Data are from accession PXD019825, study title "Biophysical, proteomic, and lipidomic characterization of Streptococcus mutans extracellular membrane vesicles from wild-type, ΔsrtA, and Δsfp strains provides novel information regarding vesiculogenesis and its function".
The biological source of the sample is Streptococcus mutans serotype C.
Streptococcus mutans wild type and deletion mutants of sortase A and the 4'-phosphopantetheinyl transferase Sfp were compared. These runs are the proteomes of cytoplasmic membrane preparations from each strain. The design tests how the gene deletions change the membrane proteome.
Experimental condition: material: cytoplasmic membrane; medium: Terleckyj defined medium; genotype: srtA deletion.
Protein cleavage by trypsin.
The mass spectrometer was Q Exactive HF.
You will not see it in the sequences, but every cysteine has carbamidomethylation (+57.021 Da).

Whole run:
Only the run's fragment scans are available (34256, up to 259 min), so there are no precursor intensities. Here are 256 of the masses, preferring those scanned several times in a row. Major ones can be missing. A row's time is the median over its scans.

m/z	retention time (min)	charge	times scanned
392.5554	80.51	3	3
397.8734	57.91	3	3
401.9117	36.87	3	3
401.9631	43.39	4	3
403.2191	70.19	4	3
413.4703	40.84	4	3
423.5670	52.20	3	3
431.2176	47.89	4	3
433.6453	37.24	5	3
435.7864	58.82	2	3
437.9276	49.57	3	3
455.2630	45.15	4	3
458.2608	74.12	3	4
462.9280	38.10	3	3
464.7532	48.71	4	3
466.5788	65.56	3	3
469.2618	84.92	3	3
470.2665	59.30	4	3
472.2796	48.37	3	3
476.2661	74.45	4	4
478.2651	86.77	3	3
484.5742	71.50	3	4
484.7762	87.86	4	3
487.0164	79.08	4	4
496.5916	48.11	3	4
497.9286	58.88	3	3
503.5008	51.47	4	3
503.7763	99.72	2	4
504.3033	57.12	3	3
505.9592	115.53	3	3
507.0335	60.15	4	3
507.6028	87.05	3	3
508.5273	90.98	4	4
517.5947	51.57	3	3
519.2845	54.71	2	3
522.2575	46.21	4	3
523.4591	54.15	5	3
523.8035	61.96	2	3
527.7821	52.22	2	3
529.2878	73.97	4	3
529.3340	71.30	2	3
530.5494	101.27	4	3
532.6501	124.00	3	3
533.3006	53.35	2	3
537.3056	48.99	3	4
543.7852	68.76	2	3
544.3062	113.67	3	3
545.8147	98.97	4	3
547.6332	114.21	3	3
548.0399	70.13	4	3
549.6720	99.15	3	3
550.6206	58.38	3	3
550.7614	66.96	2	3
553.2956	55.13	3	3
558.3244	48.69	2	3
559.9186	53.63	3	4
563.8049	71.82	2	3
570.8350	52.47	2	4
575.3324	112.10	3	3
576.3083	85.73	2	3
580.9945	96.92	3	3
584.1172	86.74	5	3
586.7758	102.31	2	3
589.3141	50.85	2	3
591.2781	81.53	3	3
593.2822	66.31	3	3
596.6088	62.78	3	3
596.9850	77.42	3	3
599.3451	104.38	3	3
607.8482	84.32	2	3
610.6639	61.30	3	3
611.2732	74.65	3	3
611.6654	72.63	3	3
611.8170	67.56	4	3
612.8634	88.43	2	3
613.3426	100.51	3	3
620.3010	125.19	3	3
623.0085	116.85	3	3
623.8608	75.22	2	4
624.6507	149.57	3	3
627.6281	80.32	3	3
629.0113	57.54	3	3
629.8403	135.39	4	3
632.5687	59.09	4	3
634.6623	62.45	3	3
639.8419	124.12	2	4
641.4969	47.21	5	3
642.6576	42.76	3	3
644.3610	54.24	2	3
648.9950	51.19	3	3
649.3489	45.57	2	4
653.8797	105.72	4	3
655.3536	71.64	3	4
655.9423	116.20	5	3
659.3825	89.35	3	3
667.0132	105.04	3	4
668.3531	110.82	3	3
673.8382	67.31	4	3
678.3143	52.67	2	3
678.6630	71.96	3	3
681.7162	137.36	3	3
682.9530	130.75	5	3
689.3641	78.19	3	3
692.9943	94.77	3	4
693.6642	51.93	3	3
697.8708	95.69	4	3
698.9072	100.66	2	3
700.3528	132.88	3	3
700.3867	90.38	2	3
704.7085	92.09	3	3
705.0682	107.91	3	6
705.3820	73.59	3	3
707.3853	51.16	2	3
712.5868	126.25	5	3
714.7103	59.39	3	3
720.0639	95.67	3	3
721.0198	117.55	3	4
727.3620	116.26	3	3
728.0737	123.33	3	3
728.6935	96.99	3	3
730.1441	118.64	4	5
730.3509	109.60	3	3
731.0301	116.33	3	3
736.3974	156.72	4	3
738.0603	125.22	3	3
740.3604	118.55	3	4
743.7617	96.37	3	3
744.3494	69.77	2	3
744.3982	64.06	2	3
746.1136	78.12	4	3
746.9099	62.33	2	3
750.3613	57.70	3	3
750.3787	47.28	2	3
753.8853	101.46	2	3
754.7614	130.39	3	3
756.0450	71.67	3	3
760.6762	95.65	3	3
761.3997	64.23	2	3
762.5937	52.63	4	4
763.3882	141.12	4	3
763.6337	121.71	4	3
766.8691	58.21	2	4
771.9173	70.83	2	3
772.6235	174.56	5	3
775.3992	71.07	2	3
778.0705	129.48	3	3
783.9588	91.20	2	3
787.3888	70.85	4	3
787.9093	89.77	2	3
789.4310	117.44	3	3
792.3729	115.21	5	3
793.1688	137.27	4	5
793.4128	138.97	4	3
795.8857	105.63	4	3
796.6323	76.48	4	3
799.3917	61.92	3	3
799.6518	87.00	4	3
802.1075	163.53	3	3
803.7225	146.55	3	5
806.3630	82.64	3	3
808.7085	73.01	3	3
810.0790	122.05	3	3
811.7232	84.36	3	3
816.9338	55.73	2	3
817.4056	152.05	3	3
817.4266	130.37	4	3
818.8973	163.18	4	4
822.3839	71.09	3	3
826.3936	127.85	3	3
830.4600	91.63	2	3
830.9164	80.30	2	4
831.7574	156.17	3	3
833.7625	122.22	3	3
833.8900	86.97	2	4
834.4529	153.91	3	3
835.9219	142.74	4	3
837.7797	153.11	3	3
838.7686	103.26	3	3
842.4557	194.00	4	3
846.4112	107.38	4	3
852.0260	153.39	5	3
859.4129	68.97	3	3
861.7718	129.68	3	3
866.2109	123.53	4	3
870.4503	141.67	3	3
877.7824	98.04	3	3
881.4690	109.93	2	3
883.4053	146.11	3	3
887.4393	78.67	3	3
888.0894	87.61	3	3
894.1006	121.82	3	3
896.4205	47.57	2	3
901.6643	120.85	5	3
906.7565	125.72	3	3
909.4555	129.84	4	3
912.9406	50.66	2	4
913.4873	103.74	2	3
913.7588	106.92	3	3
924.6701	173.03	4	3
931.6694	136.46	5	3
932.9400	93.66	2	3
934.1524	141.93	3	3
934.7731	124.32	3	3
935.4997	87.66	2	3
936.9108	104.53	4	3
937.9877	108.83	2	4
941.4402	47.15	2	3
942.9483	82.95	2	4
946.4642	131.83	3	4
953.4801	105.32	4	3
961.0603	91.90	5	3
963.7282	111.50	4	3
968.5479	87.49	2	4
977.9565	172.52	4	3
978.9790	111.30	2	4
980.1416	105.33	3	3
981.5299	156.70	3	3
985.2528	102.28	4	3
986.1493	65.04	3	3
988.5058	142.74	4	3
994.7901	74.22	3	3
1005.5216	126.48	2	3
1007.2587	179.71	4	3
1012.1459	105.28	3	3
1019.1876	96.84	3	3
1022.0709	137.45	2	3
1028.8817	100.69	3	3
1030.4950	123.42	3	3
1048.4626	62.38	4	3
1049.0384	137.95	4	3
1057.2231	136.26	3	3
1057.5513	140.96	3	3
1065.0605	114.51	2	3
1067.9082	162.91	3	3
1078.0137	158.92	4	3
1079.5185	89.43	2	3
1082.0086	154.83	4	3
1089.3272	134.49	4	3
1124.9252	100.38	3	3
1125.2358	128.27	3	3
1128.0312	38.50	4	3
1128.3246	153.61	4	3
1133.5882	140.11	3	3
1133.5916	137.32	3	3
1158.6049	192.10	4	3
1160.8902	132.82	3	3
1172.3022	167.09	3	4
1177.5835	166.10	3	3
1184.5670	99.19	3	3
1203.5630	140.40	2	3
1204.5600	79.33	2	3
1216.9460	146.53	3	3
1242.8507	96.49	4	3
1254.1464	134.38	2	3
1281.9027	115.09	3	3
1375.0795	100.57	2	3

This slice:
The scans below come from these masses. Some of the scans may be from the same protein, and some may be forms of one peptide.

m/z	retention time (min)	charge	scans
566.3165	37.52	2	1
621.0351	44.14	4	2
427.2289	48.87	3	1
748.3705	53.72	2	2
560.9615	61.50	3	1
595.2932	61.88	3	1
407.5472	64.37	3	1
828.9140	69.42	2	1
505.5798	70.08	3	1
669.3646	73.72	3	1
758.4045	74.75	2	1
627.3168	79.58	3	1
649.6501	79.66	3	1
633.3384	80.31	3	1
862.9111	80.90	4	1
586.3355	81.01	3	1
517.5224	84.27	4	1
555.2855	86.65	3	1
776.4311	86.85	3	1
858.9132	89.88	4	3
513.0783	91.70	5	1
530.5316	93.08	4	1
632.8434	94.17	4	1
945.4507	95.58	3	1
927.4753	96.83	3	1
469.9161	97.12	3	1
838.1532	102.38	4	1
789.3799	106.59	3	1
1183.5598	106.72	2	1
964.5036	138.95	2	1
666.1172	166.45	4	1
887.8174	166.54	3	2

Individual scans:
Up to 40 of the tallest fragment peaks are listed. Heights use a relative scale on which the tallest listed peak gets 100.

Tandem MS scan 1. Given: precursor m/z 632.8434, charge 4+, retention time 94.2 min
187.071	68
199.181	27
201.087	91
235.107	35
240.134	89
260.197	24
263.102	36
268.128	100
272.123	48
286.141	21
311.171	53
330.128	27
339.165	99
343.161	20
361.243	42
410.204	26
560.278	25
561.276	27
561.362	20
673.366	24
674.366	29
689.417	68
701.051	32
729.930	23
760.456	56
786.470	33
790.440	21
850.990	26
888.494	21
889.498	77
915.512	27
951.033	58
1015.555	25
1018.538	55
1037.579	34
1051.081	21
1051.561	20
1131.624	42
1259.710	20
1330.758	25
Identified fragments:
187.071	b2
201.087	internal AE
260.197	y2
268.128	b3-H2O
272.123	internal AAE
286.141	b3
330.128	internal EAE
339.165	b4-H2O
343.161	internal AAAE
361.243	y3
410.204	b5-H2O
561.362	y5
689.417	y7
701.051	y20 3+
729.930	y14 2+
760.456	y8
786.470	y15 2+
850.990	y16 2+
889.498	y9
915.512	y17 2+
951.033	y18 2+
1015.555	y19 2+
1018.538	y10
1051.081	y20 2+
1131.624	y11
1259.710	y12
1330.758	y13
Top candidate: EGVAAAEAEELKAKLEEAGATVTLK [99%]
From: Large ribosomal subunit protein bL12 (rplL, Q8DUG9)

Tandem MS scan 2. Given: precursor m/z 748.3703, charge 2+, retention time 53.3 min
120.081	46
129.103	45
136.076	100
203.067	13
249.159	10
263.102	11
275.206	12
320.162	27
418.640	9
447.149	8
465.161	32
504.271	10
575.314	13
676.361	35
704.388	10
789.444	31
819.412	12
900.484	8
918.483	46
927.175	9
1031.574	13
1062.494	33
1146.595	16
Identified fragments:
120.081	immonium F
129.103	y1-H2O
203.067	b2
263.102	internal FD
275.206	y2
447.149	b4-H2O
465.161	b4
504.271	y5
575.314	y6
676.361	y7
789.444	y8
900.484	y9-H2O
918.483	y9
1031.574	y10
1146.595	y11
Top candidate: DSFDIELTAGGDKK [99%]
From: Large ribosomal subunit protein bL12 (rplL, Q8DUG9)

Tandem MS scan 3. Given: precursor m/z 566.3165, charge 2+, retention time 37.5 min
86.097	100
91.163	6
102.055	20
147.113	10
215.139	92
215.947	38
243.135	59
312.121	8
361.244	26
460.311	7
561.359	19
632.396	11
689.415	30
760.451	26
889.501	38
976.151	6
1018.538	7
Compared with scan 1, this peptide measures about 1396.73 Da lighter. Shared peaks include scan 1's y3, y5, y7, y8, y9 and y10.
Identified fragments:
86.097	immonium L/I
102.055	immonium E
147.113	y1
215.139	a2
243.135	b2
361.244	y3
460.311	y4
561.359	y5
632.396	y6
689.415	y7
760.451	y8
889.501	y9
1018.538	y10
Top candidate: LEEAGATVTLK [99%]
From: Large ribosomal subunit protein bL12 (rplL, Q8DUG9)

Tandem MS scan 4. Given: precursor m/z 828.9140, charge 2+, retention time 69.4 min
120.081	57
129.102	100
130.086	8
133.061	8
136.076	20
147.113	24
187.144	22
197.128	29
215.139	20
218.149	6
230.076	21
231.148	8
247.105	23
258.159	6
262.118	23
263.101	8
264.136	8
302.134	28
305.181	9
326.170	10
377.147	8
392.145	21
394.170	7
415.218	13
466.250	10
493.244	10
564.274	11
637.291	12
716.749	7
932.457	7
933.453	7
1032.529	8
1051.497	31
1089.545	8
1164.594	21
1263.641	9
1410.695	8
Identified fragments:
120.081	immonium F
133.061	y1
187.144	a2
197.128	b2-H2O
215.139	b2
230.076	y2-NH3
247.105	y2
262.118	internal FN
302.134	internal TEA
326.170	b3-H2O
377.147	y3-NH3
394.170	y3
415.218	b4
493.244	y4
1051.497	b9
1164.594	b10
1263.641	b11
Top candidate: ITEALEQEHIVFNN [99%]
From: Transcriptional regulator (SMU_331, Q8DVX8)

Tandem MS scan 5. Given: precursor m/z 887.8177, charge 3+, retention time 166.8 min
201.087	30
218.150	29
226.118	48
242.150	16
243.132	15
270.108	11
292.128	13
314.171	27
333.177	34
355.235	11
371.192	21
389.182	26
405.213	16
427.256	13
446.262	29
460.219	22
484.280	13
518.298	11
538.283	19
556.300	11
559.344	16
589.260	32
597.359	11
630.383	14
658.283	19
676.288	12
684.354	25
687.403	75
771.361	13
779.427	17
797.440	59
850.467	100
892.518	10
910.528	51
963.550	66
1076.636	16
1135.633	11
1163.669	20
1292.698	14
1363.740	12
Identified fragments:
201.087	b2
218.150	y2
226.118	internal PQ
242.150	internal QL
243.132	internal LE
292.128	internal QY
314.171	b3
333.177	y3
355.235	internal QLL
371.192	internal LEQ
389.182	internal PQY
405.213	internal IYGA
427.256	b4
446.262	y4
460.219	internal PQYA
484.280	internal ILEQ
538.283	b5-H2O
556.300	b5
559.344	y5
589.260	internal PQYAE
630.383	y6
684.354	b6
687.403	y7
779.427	b7-H2O
797.440	b7
850.467	y8
892.518	b8-H2O
910.528	b8
963.550	y9
1076.636	y10
1135.633	b10
1163.669	y11
1292.698	y12
1363.740	y13
Top candidate: EAILEQLLPQYAESLIYGAIIDAK [99%]
From: ATP synthase gamma chain (atpG, P95788)

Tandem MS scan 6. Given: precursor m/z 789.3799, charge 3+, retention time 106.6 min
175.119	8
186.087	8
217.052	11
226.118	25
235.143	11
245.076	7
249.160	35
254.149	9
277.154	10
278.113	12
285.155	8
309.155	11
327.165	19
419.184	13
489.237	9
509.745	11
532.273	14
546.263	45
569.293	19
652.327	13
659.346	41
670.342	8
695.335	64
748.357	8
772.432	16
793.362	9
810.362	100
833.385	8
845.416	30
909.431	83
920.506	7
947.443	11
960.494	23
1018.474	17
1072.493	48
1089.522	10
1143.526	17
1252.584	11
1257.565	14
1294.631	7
Identified fragments:
186.087	internal NA
226.118	internal PQ
245.076	y2-H2O
249.160	a2
277.154	b2
278.113	internal YN
309.155	internal PQT-H2O
327.165	internal PQT
419.184	y3
532.273	y4
569.293	internal PQTLE
670.342	internal PQTLET
695.335	y5
810.362	y6
909.431	y7
1072.493	y8
1143.526	y9
1257.565	y10
1294.631	b11
Top candidate: IYPQTLETYNAYVDYLRED [99%]
From: bis(5'-nucleosyl)-tetraphosphatase (symmetrical) (yqeK, A0AAX1K272)
Likely interfering peptide: GTIFVNPGTEVYEGMIIGENAR/3 at m/z 789.73, with y1 175.119, y5 546.263, y6 659.346, y7 772.432, y9 960.494

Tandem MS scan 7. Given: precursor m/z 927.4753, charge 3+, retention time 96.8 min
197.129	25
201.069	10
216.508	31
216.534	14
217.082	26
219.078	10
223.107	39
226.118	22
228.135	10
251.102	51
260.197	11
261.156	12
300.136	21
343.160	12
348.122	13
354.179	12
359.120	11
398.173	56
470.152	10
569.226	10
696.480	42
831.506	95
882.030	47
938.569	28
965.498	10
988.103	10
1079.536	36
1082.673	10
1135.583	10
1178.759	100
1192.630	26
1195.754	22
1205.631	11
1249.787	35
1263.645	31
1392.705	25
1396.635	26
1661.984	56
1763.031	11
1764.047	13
Identified fragments:
223.107	a2
251.102	b2
343.160	internal GGVQ[Deamidated]
398.173	b3
696.480	y6
1135.583	y22 2+
1178.759	y11
1249.787	y12
Top candidate: SYFIMSDSGGVQ[Deamidated]EEAPSLGKPVLVLR [55%]
From: UDP-N-acetylglucosamine 2-epimerase (non-hydrolyzing) (wecB, A0AAX1K319), if the peptide is right

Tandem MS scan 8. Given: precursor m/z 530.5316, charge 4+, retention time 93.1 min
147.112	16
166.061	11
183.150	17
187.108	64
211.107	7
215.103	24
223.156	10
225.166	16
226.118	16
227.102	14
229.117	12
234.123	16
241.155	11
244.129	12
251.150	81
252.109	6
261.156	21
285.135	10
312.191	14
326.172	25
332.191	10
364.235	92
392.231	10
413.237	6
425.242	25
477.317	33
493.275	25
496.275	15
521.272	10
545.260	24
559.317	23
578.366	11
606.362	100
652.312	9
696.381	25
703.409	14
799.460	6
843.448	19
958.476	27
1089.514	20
Identified fragments:
147.112	y1
187.108	internal DV-CO
215.103	internal DV
223.156	a2
227.102	internal EP
229.117	internal LD
244.129	y2-NH3
251.150	b2
252.109	internal HN
261.156	y2
285.135	internal FH
326.172	internal PLD
332.191	y3
364.235	b3
425.242	internal PLDV
477.317	b4
493.275	internal HLIE
545.260	y9 2+
559.317	y5
578.366	a5
606.362	b5
652.312	y11 2+
696.381	y6
703.409	b6
843.448	y7
958.476	y8
1089.514	y9
Top candidate: IHLIEPLDVMDFHNLANK [99%]
From: UDP-N-acetylglucosamine 2-epimerase (non-hydrolyzing) (wecB, A0AAX1K319)

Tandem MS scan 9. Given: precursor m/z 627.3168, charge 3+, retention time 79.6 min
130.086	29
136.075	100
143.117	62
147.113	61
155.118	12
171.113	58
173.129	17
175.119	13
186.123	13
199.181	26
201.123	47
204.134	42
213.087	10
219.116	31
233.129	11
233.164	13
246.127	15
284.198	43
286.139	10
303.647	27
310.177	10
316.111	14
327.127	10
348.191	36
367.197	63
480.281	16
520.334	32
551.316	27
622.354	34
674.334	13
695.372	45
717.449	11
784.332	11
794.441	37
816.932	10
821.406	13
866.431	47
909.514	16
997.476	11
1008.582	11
Identified fragments: no assignments
Top candidate: none found

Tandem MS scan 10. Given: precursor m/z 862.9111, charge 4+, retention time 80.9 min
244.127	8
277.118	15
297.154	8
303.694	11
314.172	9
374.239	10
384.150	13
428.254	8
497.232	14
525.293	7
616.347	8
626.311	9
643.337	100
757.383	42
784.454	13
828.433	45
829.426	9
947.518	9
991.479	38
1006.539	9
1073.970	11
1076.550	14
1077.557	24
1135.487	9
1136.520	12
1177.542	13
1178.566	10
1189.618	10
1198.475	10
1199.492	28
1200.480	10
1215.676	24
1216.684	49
Identified fragments:
244.127	internal DK
374.239	y3
384.150	internal NPGD
428.254	b5
497.232	internal PGDNI
626.311	y6-NH3
643.337	y6
757.383	y7
784.454	b8
828.433	y8
947.518	b9
991.479	y9
1076.550	b10
1136.520	b20 2+
1177.542	y10
Top candidate: AGISVDKLYELNPEHM[Oxidation]THGYWYANPGDNIK [90%]
From: LysM peptidoglycan-binding domain-containing protein (IGS65_004570, A0AAX1K4R4)

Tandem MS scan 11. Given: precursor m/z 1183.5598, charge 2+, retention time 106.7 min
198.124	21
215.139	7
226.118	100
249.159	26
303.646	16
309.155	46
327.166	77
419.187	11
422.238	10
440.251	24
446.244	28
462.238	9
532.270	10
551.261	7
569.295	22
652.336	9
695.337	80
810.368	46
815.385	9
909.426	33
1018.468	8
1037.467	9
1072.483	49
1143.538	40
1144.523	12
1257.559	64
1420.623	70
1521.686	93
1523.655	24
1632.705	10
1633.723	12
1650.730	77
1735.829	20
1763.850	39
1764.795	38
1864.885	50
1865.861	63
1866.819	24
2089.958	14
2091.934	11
The same neutral mass as scan 6, at another charge and at about the same time. Recurring here: scan 6's y3, y4, y5, y6, y7, y8, y9 and y10.
Identified fragments:
198.124	internal PQ-CO
215.139	internal TL
226.118	internal PQ
249.159	a2
309.155	internal PQT-H2O
327.166	internal PQT
419.187	y3
440.251	internal PQTL
532.270	y4
569.295	internal PQTLE
695.337	y5
810.368	y6
909.426	y7
1072.483	y8
1143.538	y9
1257.559	y10
1420.623	y11
1521.686	y12
1632.705	y13-H2O
1633.723	y13-NH3
1650.730	y13
1864.885	y15
2089.958	y17
Top candidate: IYPQTLETYNAYVDYLRED [99%]
From: bis(5'-nucleosyl)-tetraphosphatase (symmetrical) (yqeK, A0AAX1K272)

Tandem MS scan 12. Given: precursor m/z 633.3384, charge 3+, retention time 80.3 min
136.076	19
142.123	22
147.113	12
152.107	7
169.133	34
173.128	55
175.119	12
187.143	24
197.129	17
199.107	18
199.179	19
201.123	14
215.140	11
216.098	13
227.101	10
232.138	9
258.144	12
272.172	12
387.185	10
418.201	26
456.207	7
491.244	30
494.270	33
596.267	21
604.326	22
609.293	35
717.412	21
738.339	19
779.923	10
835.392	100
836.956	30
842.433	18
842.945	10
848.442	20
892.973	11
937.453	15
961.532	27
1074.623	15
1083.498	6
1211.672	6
Identified fragments:
147.113	y1
187.143	a2
197.129	b2-H2O
215.140	b2
258.144	y2-H2O
387.185	y3-NH3
491.244	y4
604.326	y5
717.412	y6
842.433	y14 2+
848.442	y7
892.973	y15 2+
961.532	y8
1074.623	y9
1211.672	y10
Top candidate: LTNTQEHILMLLSQEK [99%]
From: Zinc-dependent MarR family transcriptional regulator (IGS65_008670, A0AAX1K2R6)
Likely interfering peptide: SLPVGSDGTFTPEDYVGR/3 at m/z 632.97, with y1 175.119, b2 201.123, y2 232.138, y4 494.270, y5 609.293, y6 738.339, y7 835.392, y9 1083.498

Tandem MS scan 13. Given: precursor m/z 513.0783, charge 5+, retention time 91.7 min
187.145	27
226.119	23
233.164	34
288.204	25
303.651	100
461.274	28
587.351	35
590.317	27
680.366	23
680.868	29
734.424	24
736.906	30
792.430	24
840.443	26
Identified fragments:
590.317	y5
680.366	y11 2+
680.868	y11 2+ isotope
736.906	y12 2+
792.430	y13-NH3 2+
840.443	y7
Top candidate: KLSDQEFLQLIDKYHLDSQLK [60%]
From: bis(5'-nucleosyl)-tetraphosphatase (symmetrical) (yqeK, A0AAX1K272), if the peptide is right

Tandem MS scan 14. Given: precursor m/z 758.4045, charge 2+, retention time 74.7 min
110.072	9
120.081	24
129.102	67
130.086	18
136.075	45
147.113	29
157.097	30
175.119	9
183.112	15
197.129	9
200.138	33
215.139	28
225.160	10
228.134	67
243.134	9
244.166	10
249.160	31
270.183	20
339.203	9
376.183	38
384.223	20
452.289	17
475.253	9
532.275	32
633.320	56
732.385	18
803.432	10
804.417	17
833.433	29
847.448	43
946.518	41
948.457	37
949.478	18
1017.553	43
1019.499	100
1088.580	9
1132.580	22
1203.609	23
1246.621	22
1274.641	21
Identified fragments:
129.102	a2
130.086	y1-NH3
147.113	y1
157.097	b2
200.138	internal LN-CO
228.134	internal LN
270.183	b3
376.183	y3
384.223	b4
475.253	y4
532.275	y5
633.320	y6
732.385	y7
833.433	y8
948.457	y9
1019.499	y10
1132.580	y11
1246.621	y12
Top candidate: GVLNIADTVTGVNDK [99%]
From: PDZ domain-containing protein (IGS65_005330, A0AAX1K0X9)

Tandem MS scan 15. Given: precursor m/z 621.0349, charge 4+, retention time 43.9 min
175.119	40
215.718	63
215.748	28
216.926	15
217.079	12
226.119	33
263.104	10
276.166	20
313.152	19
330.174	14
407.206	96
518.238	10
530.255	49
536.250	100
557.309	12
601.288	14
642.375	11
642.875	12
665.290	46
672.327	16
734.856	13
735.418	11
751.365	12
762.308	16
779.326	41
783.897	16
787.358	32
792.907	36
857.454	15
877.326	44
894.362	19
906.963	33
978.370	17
Identified fragments:
175.119	y1
217.079	internal TD
276.166	y2
313.152	b3-NH3
330.174	b3
407.206	y3
518.238	y4-H2O
536.250	y4
665.290	y5
734.856	b13-H2O 2+
762.308	y6-NH3
779.326	y6
877.326	y7-NH3
894.362	y7
978.370	y8-NH3
Top candidate: SNKPWEEKVTDATTDNEEMTR [90%]
From: LysM peptidoglycan-binding domain-containing protein (IGS65_004570, A0AAX1K4R4)

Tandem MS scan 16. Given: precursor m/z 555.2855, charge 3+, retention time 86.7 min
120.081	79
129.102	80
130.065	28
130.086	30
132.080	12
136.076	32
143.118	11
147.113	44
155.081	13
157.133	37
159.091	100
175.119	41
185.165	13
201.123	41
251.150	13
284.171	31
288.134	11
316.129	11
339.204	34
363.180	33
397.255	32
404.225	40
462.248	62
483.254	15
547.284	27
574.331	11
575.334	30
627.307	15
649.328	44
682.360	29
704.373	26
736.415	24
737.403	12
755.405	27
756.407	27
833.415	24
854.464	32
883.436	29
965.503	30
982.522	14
Identified fragments:
129.102	y1-H2O
130.086	y1-NH3
147.113	y1
155.081	a2
159.091	immonium W
284.171	y2
397.255	y3
483.254	y8-NH3 2+
547.284	y9-H2O 2+
627.307	y5
649.328	y10 2+
755.405	y6
854.464	y7
965.503	y8-NH3
982.522	y8
Top candidate: [Gln->pyro-Glu]-QAALWEQVKDDLHK [99%]
From: Phosphate import ATP-binding protein PstB 2 (pstB2, Q8DU23)
Likely interfering peptide: LNEDGSFAEEIVMGR/3 at m/z 556.26, with y1 175.119, y3 363.180, y4 462.248, y5 575.334, y6 704.373, y7 833.415

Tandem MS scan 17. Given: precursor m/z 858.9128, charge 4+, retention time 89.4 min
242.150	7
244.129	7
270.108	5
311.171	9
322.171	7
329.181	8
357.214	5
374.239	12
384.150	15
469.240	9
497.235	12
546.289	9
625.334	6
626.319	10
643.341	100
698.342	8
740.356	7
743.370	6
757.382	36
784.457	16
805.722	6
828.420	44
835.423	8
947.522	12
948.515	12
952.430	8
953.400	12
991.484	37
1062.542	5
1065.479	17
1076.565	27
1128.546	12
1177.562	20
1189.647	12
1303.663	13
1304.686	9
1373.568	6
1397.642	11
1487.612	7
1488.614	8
Against scan 10, the neutral mass is about 15.99 Da lighter. The peaks in common include that scan's b9, b10, y3, y6, y7, y8, y9 and y10. Shifted by that mass, divided by the ion's charge: scan 10's b20 2+ to 1128.546.
Identified fragments:
242.150	b3
244.129	internal DK
270.108	internal PGD
311.171	b4-H2O
322.171	y6 2+
329.181	b4
357.214	y3-NH3
374.239	y3
384.150	internal NPGD
497.235	internal PGDNI
546.289	y5
625.334	y6-H2O
626.319	y6-NH3
643.341	y6
698.342	b19 3+
740.356	y7-NH3
757.382	y7
784.457	b8
828.420	y8
947.522	b9
952.430	y16 2+
991.484	y9
1065.479	y18 2+
1076.565	b10
1128.546	b20 2+
1177.562	y10
1189.647	b11
1397.642	y12
Top candidate: AGISVDKLYELNPEHMTHGYWYANPGDNIK [99%]
From: LysM peptidoglycan-binding domain-containing protein (IGS65_004570, A0AAX1K4R4)

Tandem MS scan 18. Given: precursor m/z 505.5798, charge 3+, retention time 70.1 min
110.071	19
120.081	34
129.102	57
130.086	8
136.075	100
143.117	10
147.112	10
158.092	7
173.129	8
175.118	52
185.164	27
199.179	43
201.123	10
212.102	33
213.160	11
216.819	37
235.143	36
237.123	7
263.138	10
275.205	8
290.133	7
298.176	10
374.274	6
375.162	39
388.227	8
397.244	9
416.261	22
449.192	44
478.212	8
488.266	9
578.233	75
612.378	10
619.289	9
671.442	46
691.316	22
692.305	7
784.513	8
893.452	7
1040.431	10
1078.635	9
Identified fragments:
136.075	immonium Y
158.092	y1-NH3
175.118	y1
185.164	a2
213.160	b2
449.192	y3
578.233	y4
691.316	y5
1040.431	y8
Top candidate: IVYVADYIECNR [99%]
From: bis(5'-nucleosyl)-tetraphosphatase (symmetrical) (yqeK, A0AAX1K272)

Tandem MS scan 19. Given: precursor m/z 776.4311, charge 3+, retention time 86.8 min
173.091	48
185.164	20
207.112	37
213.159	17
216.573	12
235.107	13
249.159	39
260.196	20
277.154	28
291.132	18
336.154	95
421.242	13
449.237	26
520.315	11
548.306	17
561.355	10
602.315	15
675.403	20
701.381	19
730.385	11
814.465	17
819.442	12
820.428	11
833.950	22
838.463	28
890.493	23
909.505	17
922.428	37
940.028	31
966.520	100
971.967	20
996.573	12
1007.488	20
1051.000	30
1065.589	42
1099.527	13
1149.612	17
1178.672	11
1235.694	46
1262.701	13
Identified fragments:
173.091	b2
185.164	internal IV-CO
207.112	internal AY-CO
213.159	internal IV
235.107	internal AY
249.159	internal YI-CO
260.196	y2
277.154	internal YI
336.154	b3
421.242	a4
449.237	b4
548.306	b5
561.355	y5
675.403	y6
701.381	b14-NH3 2+
833.950	y16 2+
838.463	y7
890.493	y17 2+
909.505	y8
940.028	y18 2+
966.520	y9
996.573	y19 2+
1065.589	y10
1149.612	b11
1178.672	y11
1235.694	y12
1262.701	b12
Top candidate: TAYIVITSDKGLVGAYNSTILK [99%]
From: ATP synthase gamma chain (atpG, P95788)

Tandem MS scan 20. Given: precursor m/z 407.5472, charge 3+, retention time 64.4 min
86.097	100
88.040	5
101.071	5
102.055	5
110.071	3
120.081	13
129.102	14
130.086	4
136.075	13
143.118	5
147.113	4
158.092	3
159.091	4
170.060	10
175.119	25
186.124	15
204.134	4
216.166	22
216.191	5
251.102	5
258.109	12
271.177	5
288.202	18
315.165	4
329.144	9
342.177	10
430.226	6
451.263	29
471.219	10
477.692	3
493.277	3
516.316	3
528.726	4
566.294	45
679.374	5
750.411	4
Identified fragments:
86.097	immonium L/I
88.040	immonium D
101.071	immonium Q
102.055	immonium E
136.075	immonium Y
158.092	y1-NH3
175.119	y1
186.124	a2
258.109	internal QE
271.177	y2-NH3
288.202	y2
329.144	internal QEA
342.177	b3
451.263	y3
471.219	b4
566.294	y4
679.374	y5
750.411	y6
Top candidate: NVQEAIDYLR [99%]
From: PDZ domain-containing protein (IGS65_005330, A0AAX1K0X9)

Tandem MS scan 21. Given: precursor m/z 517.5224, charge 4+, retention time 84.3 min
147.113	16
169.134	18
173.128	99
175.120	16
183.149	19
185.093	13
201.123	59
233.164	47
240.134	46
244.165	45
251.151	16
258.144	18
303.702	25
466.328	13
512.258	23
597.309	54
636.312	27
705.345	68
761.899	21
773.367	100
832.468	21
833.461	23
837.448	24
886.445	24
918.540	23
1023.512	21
Identified fragments:
173.128	internal SL-CO
175.120	y1
201.123	internal SL
240.134	b3-H2O
251.151	internal IH
258.144	b3
512.258	y8 2+
597.309	y10 2+
636.312	y5
705.345	y12 2+
761.899	y13 2+
773.367	y6
886.445	y7
1023.512	y8
Top candidate: GSLLSSLTDGIHLHTLSCR [99%]
From: Transcriptional regulator (SMU_331, Q8DVX8)

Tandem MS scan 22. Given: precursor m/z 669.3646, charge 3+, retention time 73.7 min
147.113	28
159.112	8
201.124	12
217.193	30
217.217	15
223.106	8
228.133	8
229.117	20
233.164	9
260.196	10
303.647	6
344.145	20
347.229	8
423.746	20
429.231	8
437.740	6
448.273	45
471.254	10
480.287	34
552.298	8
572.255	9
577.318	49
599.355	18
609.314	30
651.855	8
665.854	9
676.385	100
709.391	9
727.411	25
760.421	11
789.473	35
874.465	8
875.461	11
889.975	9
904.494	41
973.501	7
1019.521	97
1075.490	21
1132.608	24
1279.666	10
Identified fragments:
147.113	y1
201.124	internal SL
228.133	b3
229.117	internal LD
260.196	y2
344.145	internal LDD
347.229	y3
429.231	b8-NH3 2+
437.740	b8 2+
448.273	y4
471.254	b5
577.318	y5
599.355	b6
609.314	b11 2+
665.854	b12 2+
676.385	y6
709.391	b7-H2O
727.411	b7
789.473	y7
874.465	b8
889.975	y15 2+
904.494	y8
1019.521	y9
1132.608	y10
1279.666	y11
Top candidate: AGVKDKQFLDDIVETSLK [99%]
From: Phosphate import ATP-binding protein PstB 2 (pstB2, Q8DU23)

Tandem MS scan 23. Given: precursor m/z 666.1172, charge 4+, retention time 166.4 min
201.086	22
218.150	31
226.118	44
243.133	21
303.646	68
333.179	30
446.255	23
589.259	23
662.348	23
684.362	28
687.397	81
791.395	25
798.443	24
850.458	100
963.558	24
The same neutral mass as scan 5, in a different charge state and at about the same time. Recurring here: scan 5's b2, b6, y2, y3, y4, y7, y8 and y9.
Identified fragments:
201.086	b2
218.150	y2
226.118	internal PQ
243.133	internal LE
333.179	y3
446.255	y4
589.259	internal PQYAE
684.362	b6
687.397	y7
850.458	y8
963.558	y9
Top candidate: EAILEQLLPQYAESLIYGAIIDAK [90%]
From: ATP synthase gamma chain (atpG, P95788)

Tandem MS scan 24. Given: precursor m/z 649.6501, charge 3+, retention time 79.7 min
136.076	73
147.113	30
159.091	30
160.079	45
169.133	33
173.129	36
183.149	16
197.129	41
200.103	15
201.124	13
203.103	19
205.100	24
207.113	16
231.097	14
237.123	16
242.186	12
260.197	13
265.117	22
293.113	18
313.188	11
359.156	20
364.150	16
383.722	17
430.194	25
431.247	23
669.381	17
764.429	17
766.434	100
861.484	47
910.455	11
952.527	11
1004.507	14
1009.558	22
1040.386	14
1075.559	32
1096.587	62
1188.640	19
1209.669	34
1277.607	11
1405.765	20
Identified fragments:
136.076	immonium Y
147.113	y1
205.100	a2
242.186	y2-H2O
260.197	y2
1075.559	y9
1188.640	y10
Top candidate: MTYEAYIAMNRDDLLK [90%]
From: bis(5'-nucleosyl)-tetraphosphatase (symmetrical) (yqeK, A0AAX1K272)
Likely interfering peptide: TEQAIPVISGSVPPHFLR/3 at m/z 650.03, with b2 231.097, b3 359.156, b4 430.194, y5 669.381, y6 766.434, y9 1009.558, y10 1096.587, y11 1209.669

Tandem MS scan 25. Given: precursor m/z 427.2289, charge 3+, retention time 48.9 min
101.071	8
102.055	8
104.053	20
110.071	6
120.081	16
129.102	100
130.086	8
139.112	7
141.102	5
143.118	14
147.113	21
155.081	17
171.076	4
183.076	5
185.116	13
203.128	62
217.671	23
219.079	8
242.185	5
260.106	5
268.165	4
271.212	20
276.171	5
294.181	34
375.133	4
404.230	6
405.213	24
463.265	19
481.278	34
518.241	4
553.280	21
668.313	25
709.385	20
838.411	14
Identified fragments:
101.071	immonium Q
102.055	a1
104.053	immonium M
120.081	immonium F
129.102	y1-H2O
130.086	y1-NH3
147.113	y1
183.076	b2-H2O
242.185	internal IK
260.106	internal MQ
276.171	y2-H2O
294.181	y2
375.133	internal DMQ
404.230	y3-H2O
405.213	y3-NH3
481.278	b5-H2O
553.280	y4
709.385	b7-H2O
838.411	y7
Top candidate: EAIKGIDMQFK [99%]
From: Phosphate import ATP-binding protein PstB 2 (pstB2, Q8DU23)

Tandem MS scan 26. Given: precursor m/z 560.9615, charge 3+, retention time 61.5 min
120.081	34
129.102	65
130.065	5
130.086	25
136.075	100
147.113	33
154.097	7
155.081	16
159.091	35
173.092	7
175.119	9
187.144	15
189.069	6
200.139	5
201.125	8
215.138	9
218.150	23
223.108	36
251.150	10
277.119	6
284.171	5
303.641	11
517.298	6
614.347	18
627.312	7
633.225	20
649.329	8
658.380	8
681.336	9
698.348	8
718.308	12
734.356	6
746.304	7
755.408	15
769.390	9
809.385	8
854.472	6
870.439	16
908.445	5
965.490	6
Against scan 16, the neutral mass is about 17.03 Da heavier. Recurring here: scan 16's y1, y2, y5, y6, y7 and y10 2+.
Identified fragments:
129.102	y1-H2O
130.086	y1-NH3
147.113	y1
159.091	immonium W
284.171	y2
627.312	y5
649.329	y10 2+
681.336	b6-H2O
755.408	y6
809.385	b7-H2O
854.472	y7
965.490	y8-NH3
Top candidate: QAALWEQVKDDLHK [90%]
From: Phosphate import ATP-binding protein PstB 2 (pstB2, Q8DU23)

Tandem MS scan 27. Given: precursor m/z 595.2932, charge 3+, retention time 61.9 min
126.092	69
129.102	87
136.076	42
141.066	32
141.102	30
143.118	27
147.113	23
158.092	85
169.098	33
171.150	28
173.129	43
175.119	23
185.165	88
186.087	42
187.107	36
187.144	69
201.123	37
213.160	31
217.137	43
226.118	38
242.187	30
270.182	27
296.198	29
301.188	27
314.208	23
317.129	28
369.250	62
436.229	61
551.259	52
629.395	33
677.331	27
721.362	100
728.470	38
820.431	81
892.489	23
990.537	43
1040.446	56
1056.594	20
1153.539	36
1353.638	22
Identified fragments:
129.102	y1-H2O
136.076	immonium Y
147.113	y1
158.092	a2
186.087	b2
296.198	internal ISL-H2O
314.208	internal ISL
317.129	b3
677.331	y11 2+
1040.446	y8
1153.539	y9
1353.638	y11
Top candidate: NAMISLLDNKEEYDK picked at isotope +1 [90%]
From: UDP-N-acetylglucosamine 2-epimerase (non-hydrolyzing) (wecB, A0AAX1K319)

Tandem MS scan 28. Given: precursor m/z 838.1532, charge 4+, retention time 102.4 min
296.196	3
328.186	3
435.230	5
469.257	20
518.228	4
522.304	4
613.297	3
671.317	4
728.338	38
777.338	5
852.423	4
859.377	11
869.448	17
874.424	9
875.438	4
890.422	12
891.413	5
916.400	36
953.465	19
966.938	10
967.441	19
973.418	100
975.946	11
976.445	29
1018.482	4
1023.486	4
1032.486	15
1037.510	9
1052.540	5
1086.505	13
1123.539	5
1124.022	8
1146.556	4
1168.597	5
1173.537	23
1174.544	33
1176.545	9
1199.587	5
Identified fragments:
469.257	y3
518.228	b5
613.297	b6-H2O
671.317	y5
728.338	y6
859.377	y7
874.424	b8
916.400	y8
966.938	b17-H2O 2+
967.441	b17-NH3 2+
973.418	y9
975.946	b17 2+
1023.486	b18-H2O 2+
1032.486	b18 2+
1037.510	b9
1086.505	y10
1123.539	b20-H2O 2+
1124.022	b20-NH3 2+
1146.556	a10
1173.537	y11
1174.544	b10
Top candidate: AVMDTIKDYHPKGDDYTIISIGGMGSDFFR [90%]
From: ATP synthase gamma chain (atpG, P95788)
Likely interfering peptide: LGDRVQLVGDDFFVTNTDYLAR/3 at m/z 838.76, with y4 522.304, y7 852.423, y8 953.465, y9 1052.540, b11 1168.597

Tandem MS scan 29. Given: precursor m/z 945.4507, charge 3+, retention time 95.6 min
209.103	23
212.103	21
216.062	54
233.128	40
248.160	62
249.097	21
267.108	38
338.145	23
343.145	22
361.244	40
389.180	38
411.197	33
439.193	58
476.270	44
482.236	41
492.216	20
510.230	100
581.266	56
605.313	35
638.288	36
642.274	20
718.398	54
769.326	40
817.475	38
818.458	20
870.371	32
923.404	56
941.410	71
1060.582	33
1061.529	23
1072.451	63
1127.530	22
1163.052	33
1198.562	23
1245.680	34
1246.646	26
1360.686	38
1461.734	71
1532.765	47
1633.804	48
Identified fragments:
209.103	internal HA
248.160	y2
249.097	internal EH-H2O
267.108	internal EH
338.145	internal AEH
361.244	y3
411.197	a4
439.193	b4
476.270	y4
482.236	a5
492.216	b5-H2O
510.230	b5
581.266	b6
605.313	y5
638.288	b7
718.398	y6
769.326	b8
817.475	y7
870.371	b9
923.404	b10-H2O
941.410	b10
1060.582	y9
1072.451	b11
1127.530	y21 2+
1163.052	y22 2+
1198.562	y23 2+
1245.680	y11
1360.686	y12
1461.734	y13
1532.765	y14
1633.804	y15
Top candidate: TAEHAAGMTAMQ[Deamidated]TATDNADKVIEDLTK [85%] / TAEHAAGMTAMQTATDNADKVIEDLTK picked at isotope +1 [10%]
Deamidation and a 13C precursor both add about 1 Da.
From: ATP synthase gamma chain (atpG, P95788)

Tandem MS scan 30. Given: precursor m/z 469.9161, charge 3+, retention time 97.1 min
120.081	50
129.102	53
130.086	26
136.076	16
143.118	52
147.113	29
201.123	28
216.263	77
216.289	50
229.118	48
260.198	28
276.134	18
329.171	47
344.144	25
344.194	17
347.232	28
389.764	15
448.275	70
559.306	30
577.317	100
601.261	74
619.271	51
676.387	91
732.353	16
Relative to scan 22, the neutral mass is about 598.35 Da lighter. Shared peaks include that scan's y1, y2, y3, y4, y5 and y6.
Identified fragments:
120.081	immonium F
129.102	y1-H2O
130.086	y1-NH3
147.113	y1
201.123	internal SL
229.118	internal LD
260.198	y2
276.134	b2
344.144	internal LDD
347.232	y3
448.275	y4
559.306	y5-H2O
577.317	y5
601.261	b5-H2O
619.271	b5
676.387	y6
732.353	b6
Top candidate: QFLDDIVETSLK [99%]
From: Phosphate import ATP-binding protein PstB 2 (pstB2, Q8DU23)

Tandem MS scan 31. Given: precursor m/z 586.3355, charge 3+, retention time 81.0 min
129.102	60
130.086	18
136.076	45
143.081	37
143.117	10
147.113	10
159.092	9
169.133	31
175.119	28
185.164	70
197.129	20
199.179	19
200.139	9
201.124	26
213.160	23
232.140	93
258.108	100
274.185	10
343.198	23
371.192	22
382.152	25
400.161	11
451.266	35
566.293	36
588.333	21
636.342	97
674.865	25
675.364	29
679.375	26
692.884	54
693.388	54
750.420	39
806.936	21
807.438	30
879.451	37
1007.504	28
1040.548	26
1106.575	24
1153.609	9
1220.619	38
Relative to scan 20, this peptide measures about 536.36 Da heavier. Recurring here: scan 20's y1, y3, y4, y5 and y6.
Identified fragments:
136.076	immonium Y
175.119	y1
185.164	a2
213.160	b2
451.266	y3
566.293	y4
674.865	y11 2+
675.364	y11 2+ isotope
679.375	y5
750.420	y6
879.451	y7
1007.504	y8
1106.575	y9
1220.619	y10
Top candidate: IVPVKNVQEAIDYLR [99%]
From: PDZ domain-containing protein (IGS65_005330, A0AAX1K0X9)

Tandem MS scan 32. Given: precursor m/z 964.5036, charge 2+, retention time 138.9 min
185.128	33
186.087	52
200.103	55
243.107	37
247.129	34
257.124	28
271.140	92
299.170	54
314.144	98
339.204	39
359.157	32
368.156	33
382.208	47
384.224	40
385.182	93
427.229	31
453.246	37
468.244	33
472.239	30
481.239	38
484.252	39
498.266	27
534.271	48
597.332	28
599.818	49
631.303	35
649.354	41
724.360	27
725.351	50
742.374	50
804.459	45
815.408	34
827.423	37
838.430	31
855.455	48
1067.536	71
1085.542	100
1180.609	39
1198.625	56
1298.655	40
Identified fragments:
185.128	internal AI
186.087	internal AN
200.103	b2
243.107	internal GAN
247.129	y2
257.124	internal ANA
271.140	b3
299.170	internal NAL
314.144	internal AGAN
359.157	internal TQE
384.224	b4
468.244	b5-NH3
472.239	internal ITQE
631.303	y7
724.360	b7-H2O
725.351	b7-NH3
742.374	b7
838.430	b8-NH3
855.455	b8
1067.536	b10-H2O
1085.542	b10
1180.609	b11-H2O
1198.625	b11
1298.655	y13-NH3
Top candidate: QAAITQEITEIVAGANALD [99%]
From: ATP synthase gamma chain (atpG, P95788)

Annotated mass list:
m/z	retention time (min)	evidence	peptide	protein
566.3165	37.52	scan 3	LEEAGATVTLK	rplL
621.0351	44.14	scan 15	SNKPWEEKVTDATTDNEEMTR	LysM peptidoglycan-binding domain-containing protein (A0AAX1K4R4)
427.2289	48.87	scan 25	EAIKGIDMQFK	pstB2
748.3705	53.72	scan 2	DSFDIELTAGGDKK	rplL
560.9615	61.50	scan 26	QAALWEQVKDDLHK	pstB2
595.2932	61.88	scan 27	NAMISLLDNKEEYDK picked at isotope +1	wecB
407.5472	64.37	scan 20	NVQEAIDYLR	PDZ domain-containing protein (A0AAX1K0X9)
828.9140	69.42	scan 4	ITEALEQEHIVFNN	Transcriptional regulator (Q8DVX8)
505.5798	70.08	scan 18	IVYVADYIECNR	yqeK
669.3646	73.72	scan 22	AGVKDKQFLDDIVETSLK	pstB2
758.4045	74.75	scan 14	GVLNIADTVTGVNDK	PDZ domain-containing protein (A0AAX1K0X9)
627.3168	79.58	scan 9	not assigned	-
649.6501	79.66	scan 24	MTYEAYIAMNRDDLLK	yqeK
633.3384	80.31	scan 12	LTNTQEHILMLLSQEK	Zinc-dependent MarR family transcriptional regulator (A0AAX1K2R6)
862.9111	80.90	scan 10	AGISVDKLYELNPEHM[Oxidation]THGYWYANPGDNIK	LysM peptidoglycan-binding domain-containing protein (A0AAX1K4R4)
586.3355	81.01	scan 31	IVPVKNVQEAIDYLR	PDZ domain-containing protein (A0AAX1K0X9)
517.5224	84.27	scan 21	GSLLSSLTDGIHLHTLSCR	Transcriptional regulator (Q8DVX8)
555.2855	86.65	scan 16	[Gln->pyro-Glu]-QAALWEQVKDDLHK	pstB2
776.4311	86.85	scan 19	TAYIVITSDKGLVGAYNSTILK	atpG
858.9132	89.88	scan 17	AGISVDKLYELNPEHMTHGYWYANPGDNIK	LysM peptidoglycan-binding domain-containing protein (A0AAX1K4R4)
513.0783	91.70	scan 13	KLSDQEFLQLIDKYHLDSQLK (uncertain)	yqeK, if the peptide is right
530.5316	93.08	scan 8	IHLIEPLDVMDFHNLANK	wecB
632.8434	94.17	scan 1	EGVAAAEAEELKAKLEEAGATVTLK	rplL
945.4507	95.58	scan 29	TAEHAAGMTAMQ[Deamidated]TATDNADKVIEDLTK	atpG
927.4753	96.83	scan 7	SYFIMSDSGGVQ[Deamidated]EEAPSLGKPVLVLR (uncertain)	wecB, if the peptide is right
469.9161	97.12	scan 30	QFLDDIVETSLK	pstB2
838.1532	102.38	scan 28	AVMDTIKDYHPKGDDYTIISIGGMGSDFFR	atpG
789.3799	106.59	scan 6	IYPQTLETYNAYVDYLRED	yqeK
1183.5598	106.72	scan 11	IYPQTLETYNAYVDYLRED	yqeK
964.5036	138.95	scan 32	QAAITQEITEIVAGANALD	atpG
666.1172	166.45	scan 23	EAILEQLLPQYAESLIYGAIIDAK	atpG
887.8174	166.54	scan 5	EAILEQLLPQYAESLIYGAIIDAK	atpG

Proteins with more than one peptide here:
- Scans 1, 2 and 3: 3 peptides of Large ribosomal subunit protein bL12 (rplL, Q8DUG9). These scans cover residues 54-67 and 98-122 of its 122 residues.
- Scans 4 and 21: 2 peptides of Transcriptional regulator (SMU_331, Q8DVX8). These scans cover residues 135-153 and 161-174 of its 174 residues.
- Scans 5, 19, 23, 28, 29 and 32: 5 peptides of ATP synthase gamma chain (atpG, P95788). These scans cover residues 79-130, 217-267 and 274-292 of its 292 residues.
- Scans 6, 11, 18 and 24: 3 peptides of bis(5'-nucleosyl)-tetraphosphatase (symmetrical) (yqeK, A0AAX1K272). These scans cover residues 1-16, 130-141 and 179-197 of its 197 residues. Scan 13 may belong here too.
- Scans 8 and 27: 2 peptides of UDP-N-acetylglucosamine 2-epimerase (non-hydrolyzing) (wecB, A0AAX1K319). These scans cover residues 261-278 and 330-344 of its 382 residues. Scan 7 may belong here too.
- Scans 10, 15 and 17: 2 peptides of LysM peptidoglycan-binding domain-containing protein (IGS65_004570, A0AAX1K4R4). These scans cover residues 2-22 and 129-158 of its 160 residues.
- Scans 14, 20 and 31: 3 peptides of PDZ domain-containing protein (IGS65_005330, A0AAX1K0X9). These scans cover residues 146-160 and 330-344 of its 346 residues.
- Scans 16, 22, 25, 26 and 30: 4 peptides of Phosphate import ATP-binding protein PstB 2 (pstB2, Q8DU23). These scans cover residues 34-44 and 128-159 of its 267 residues.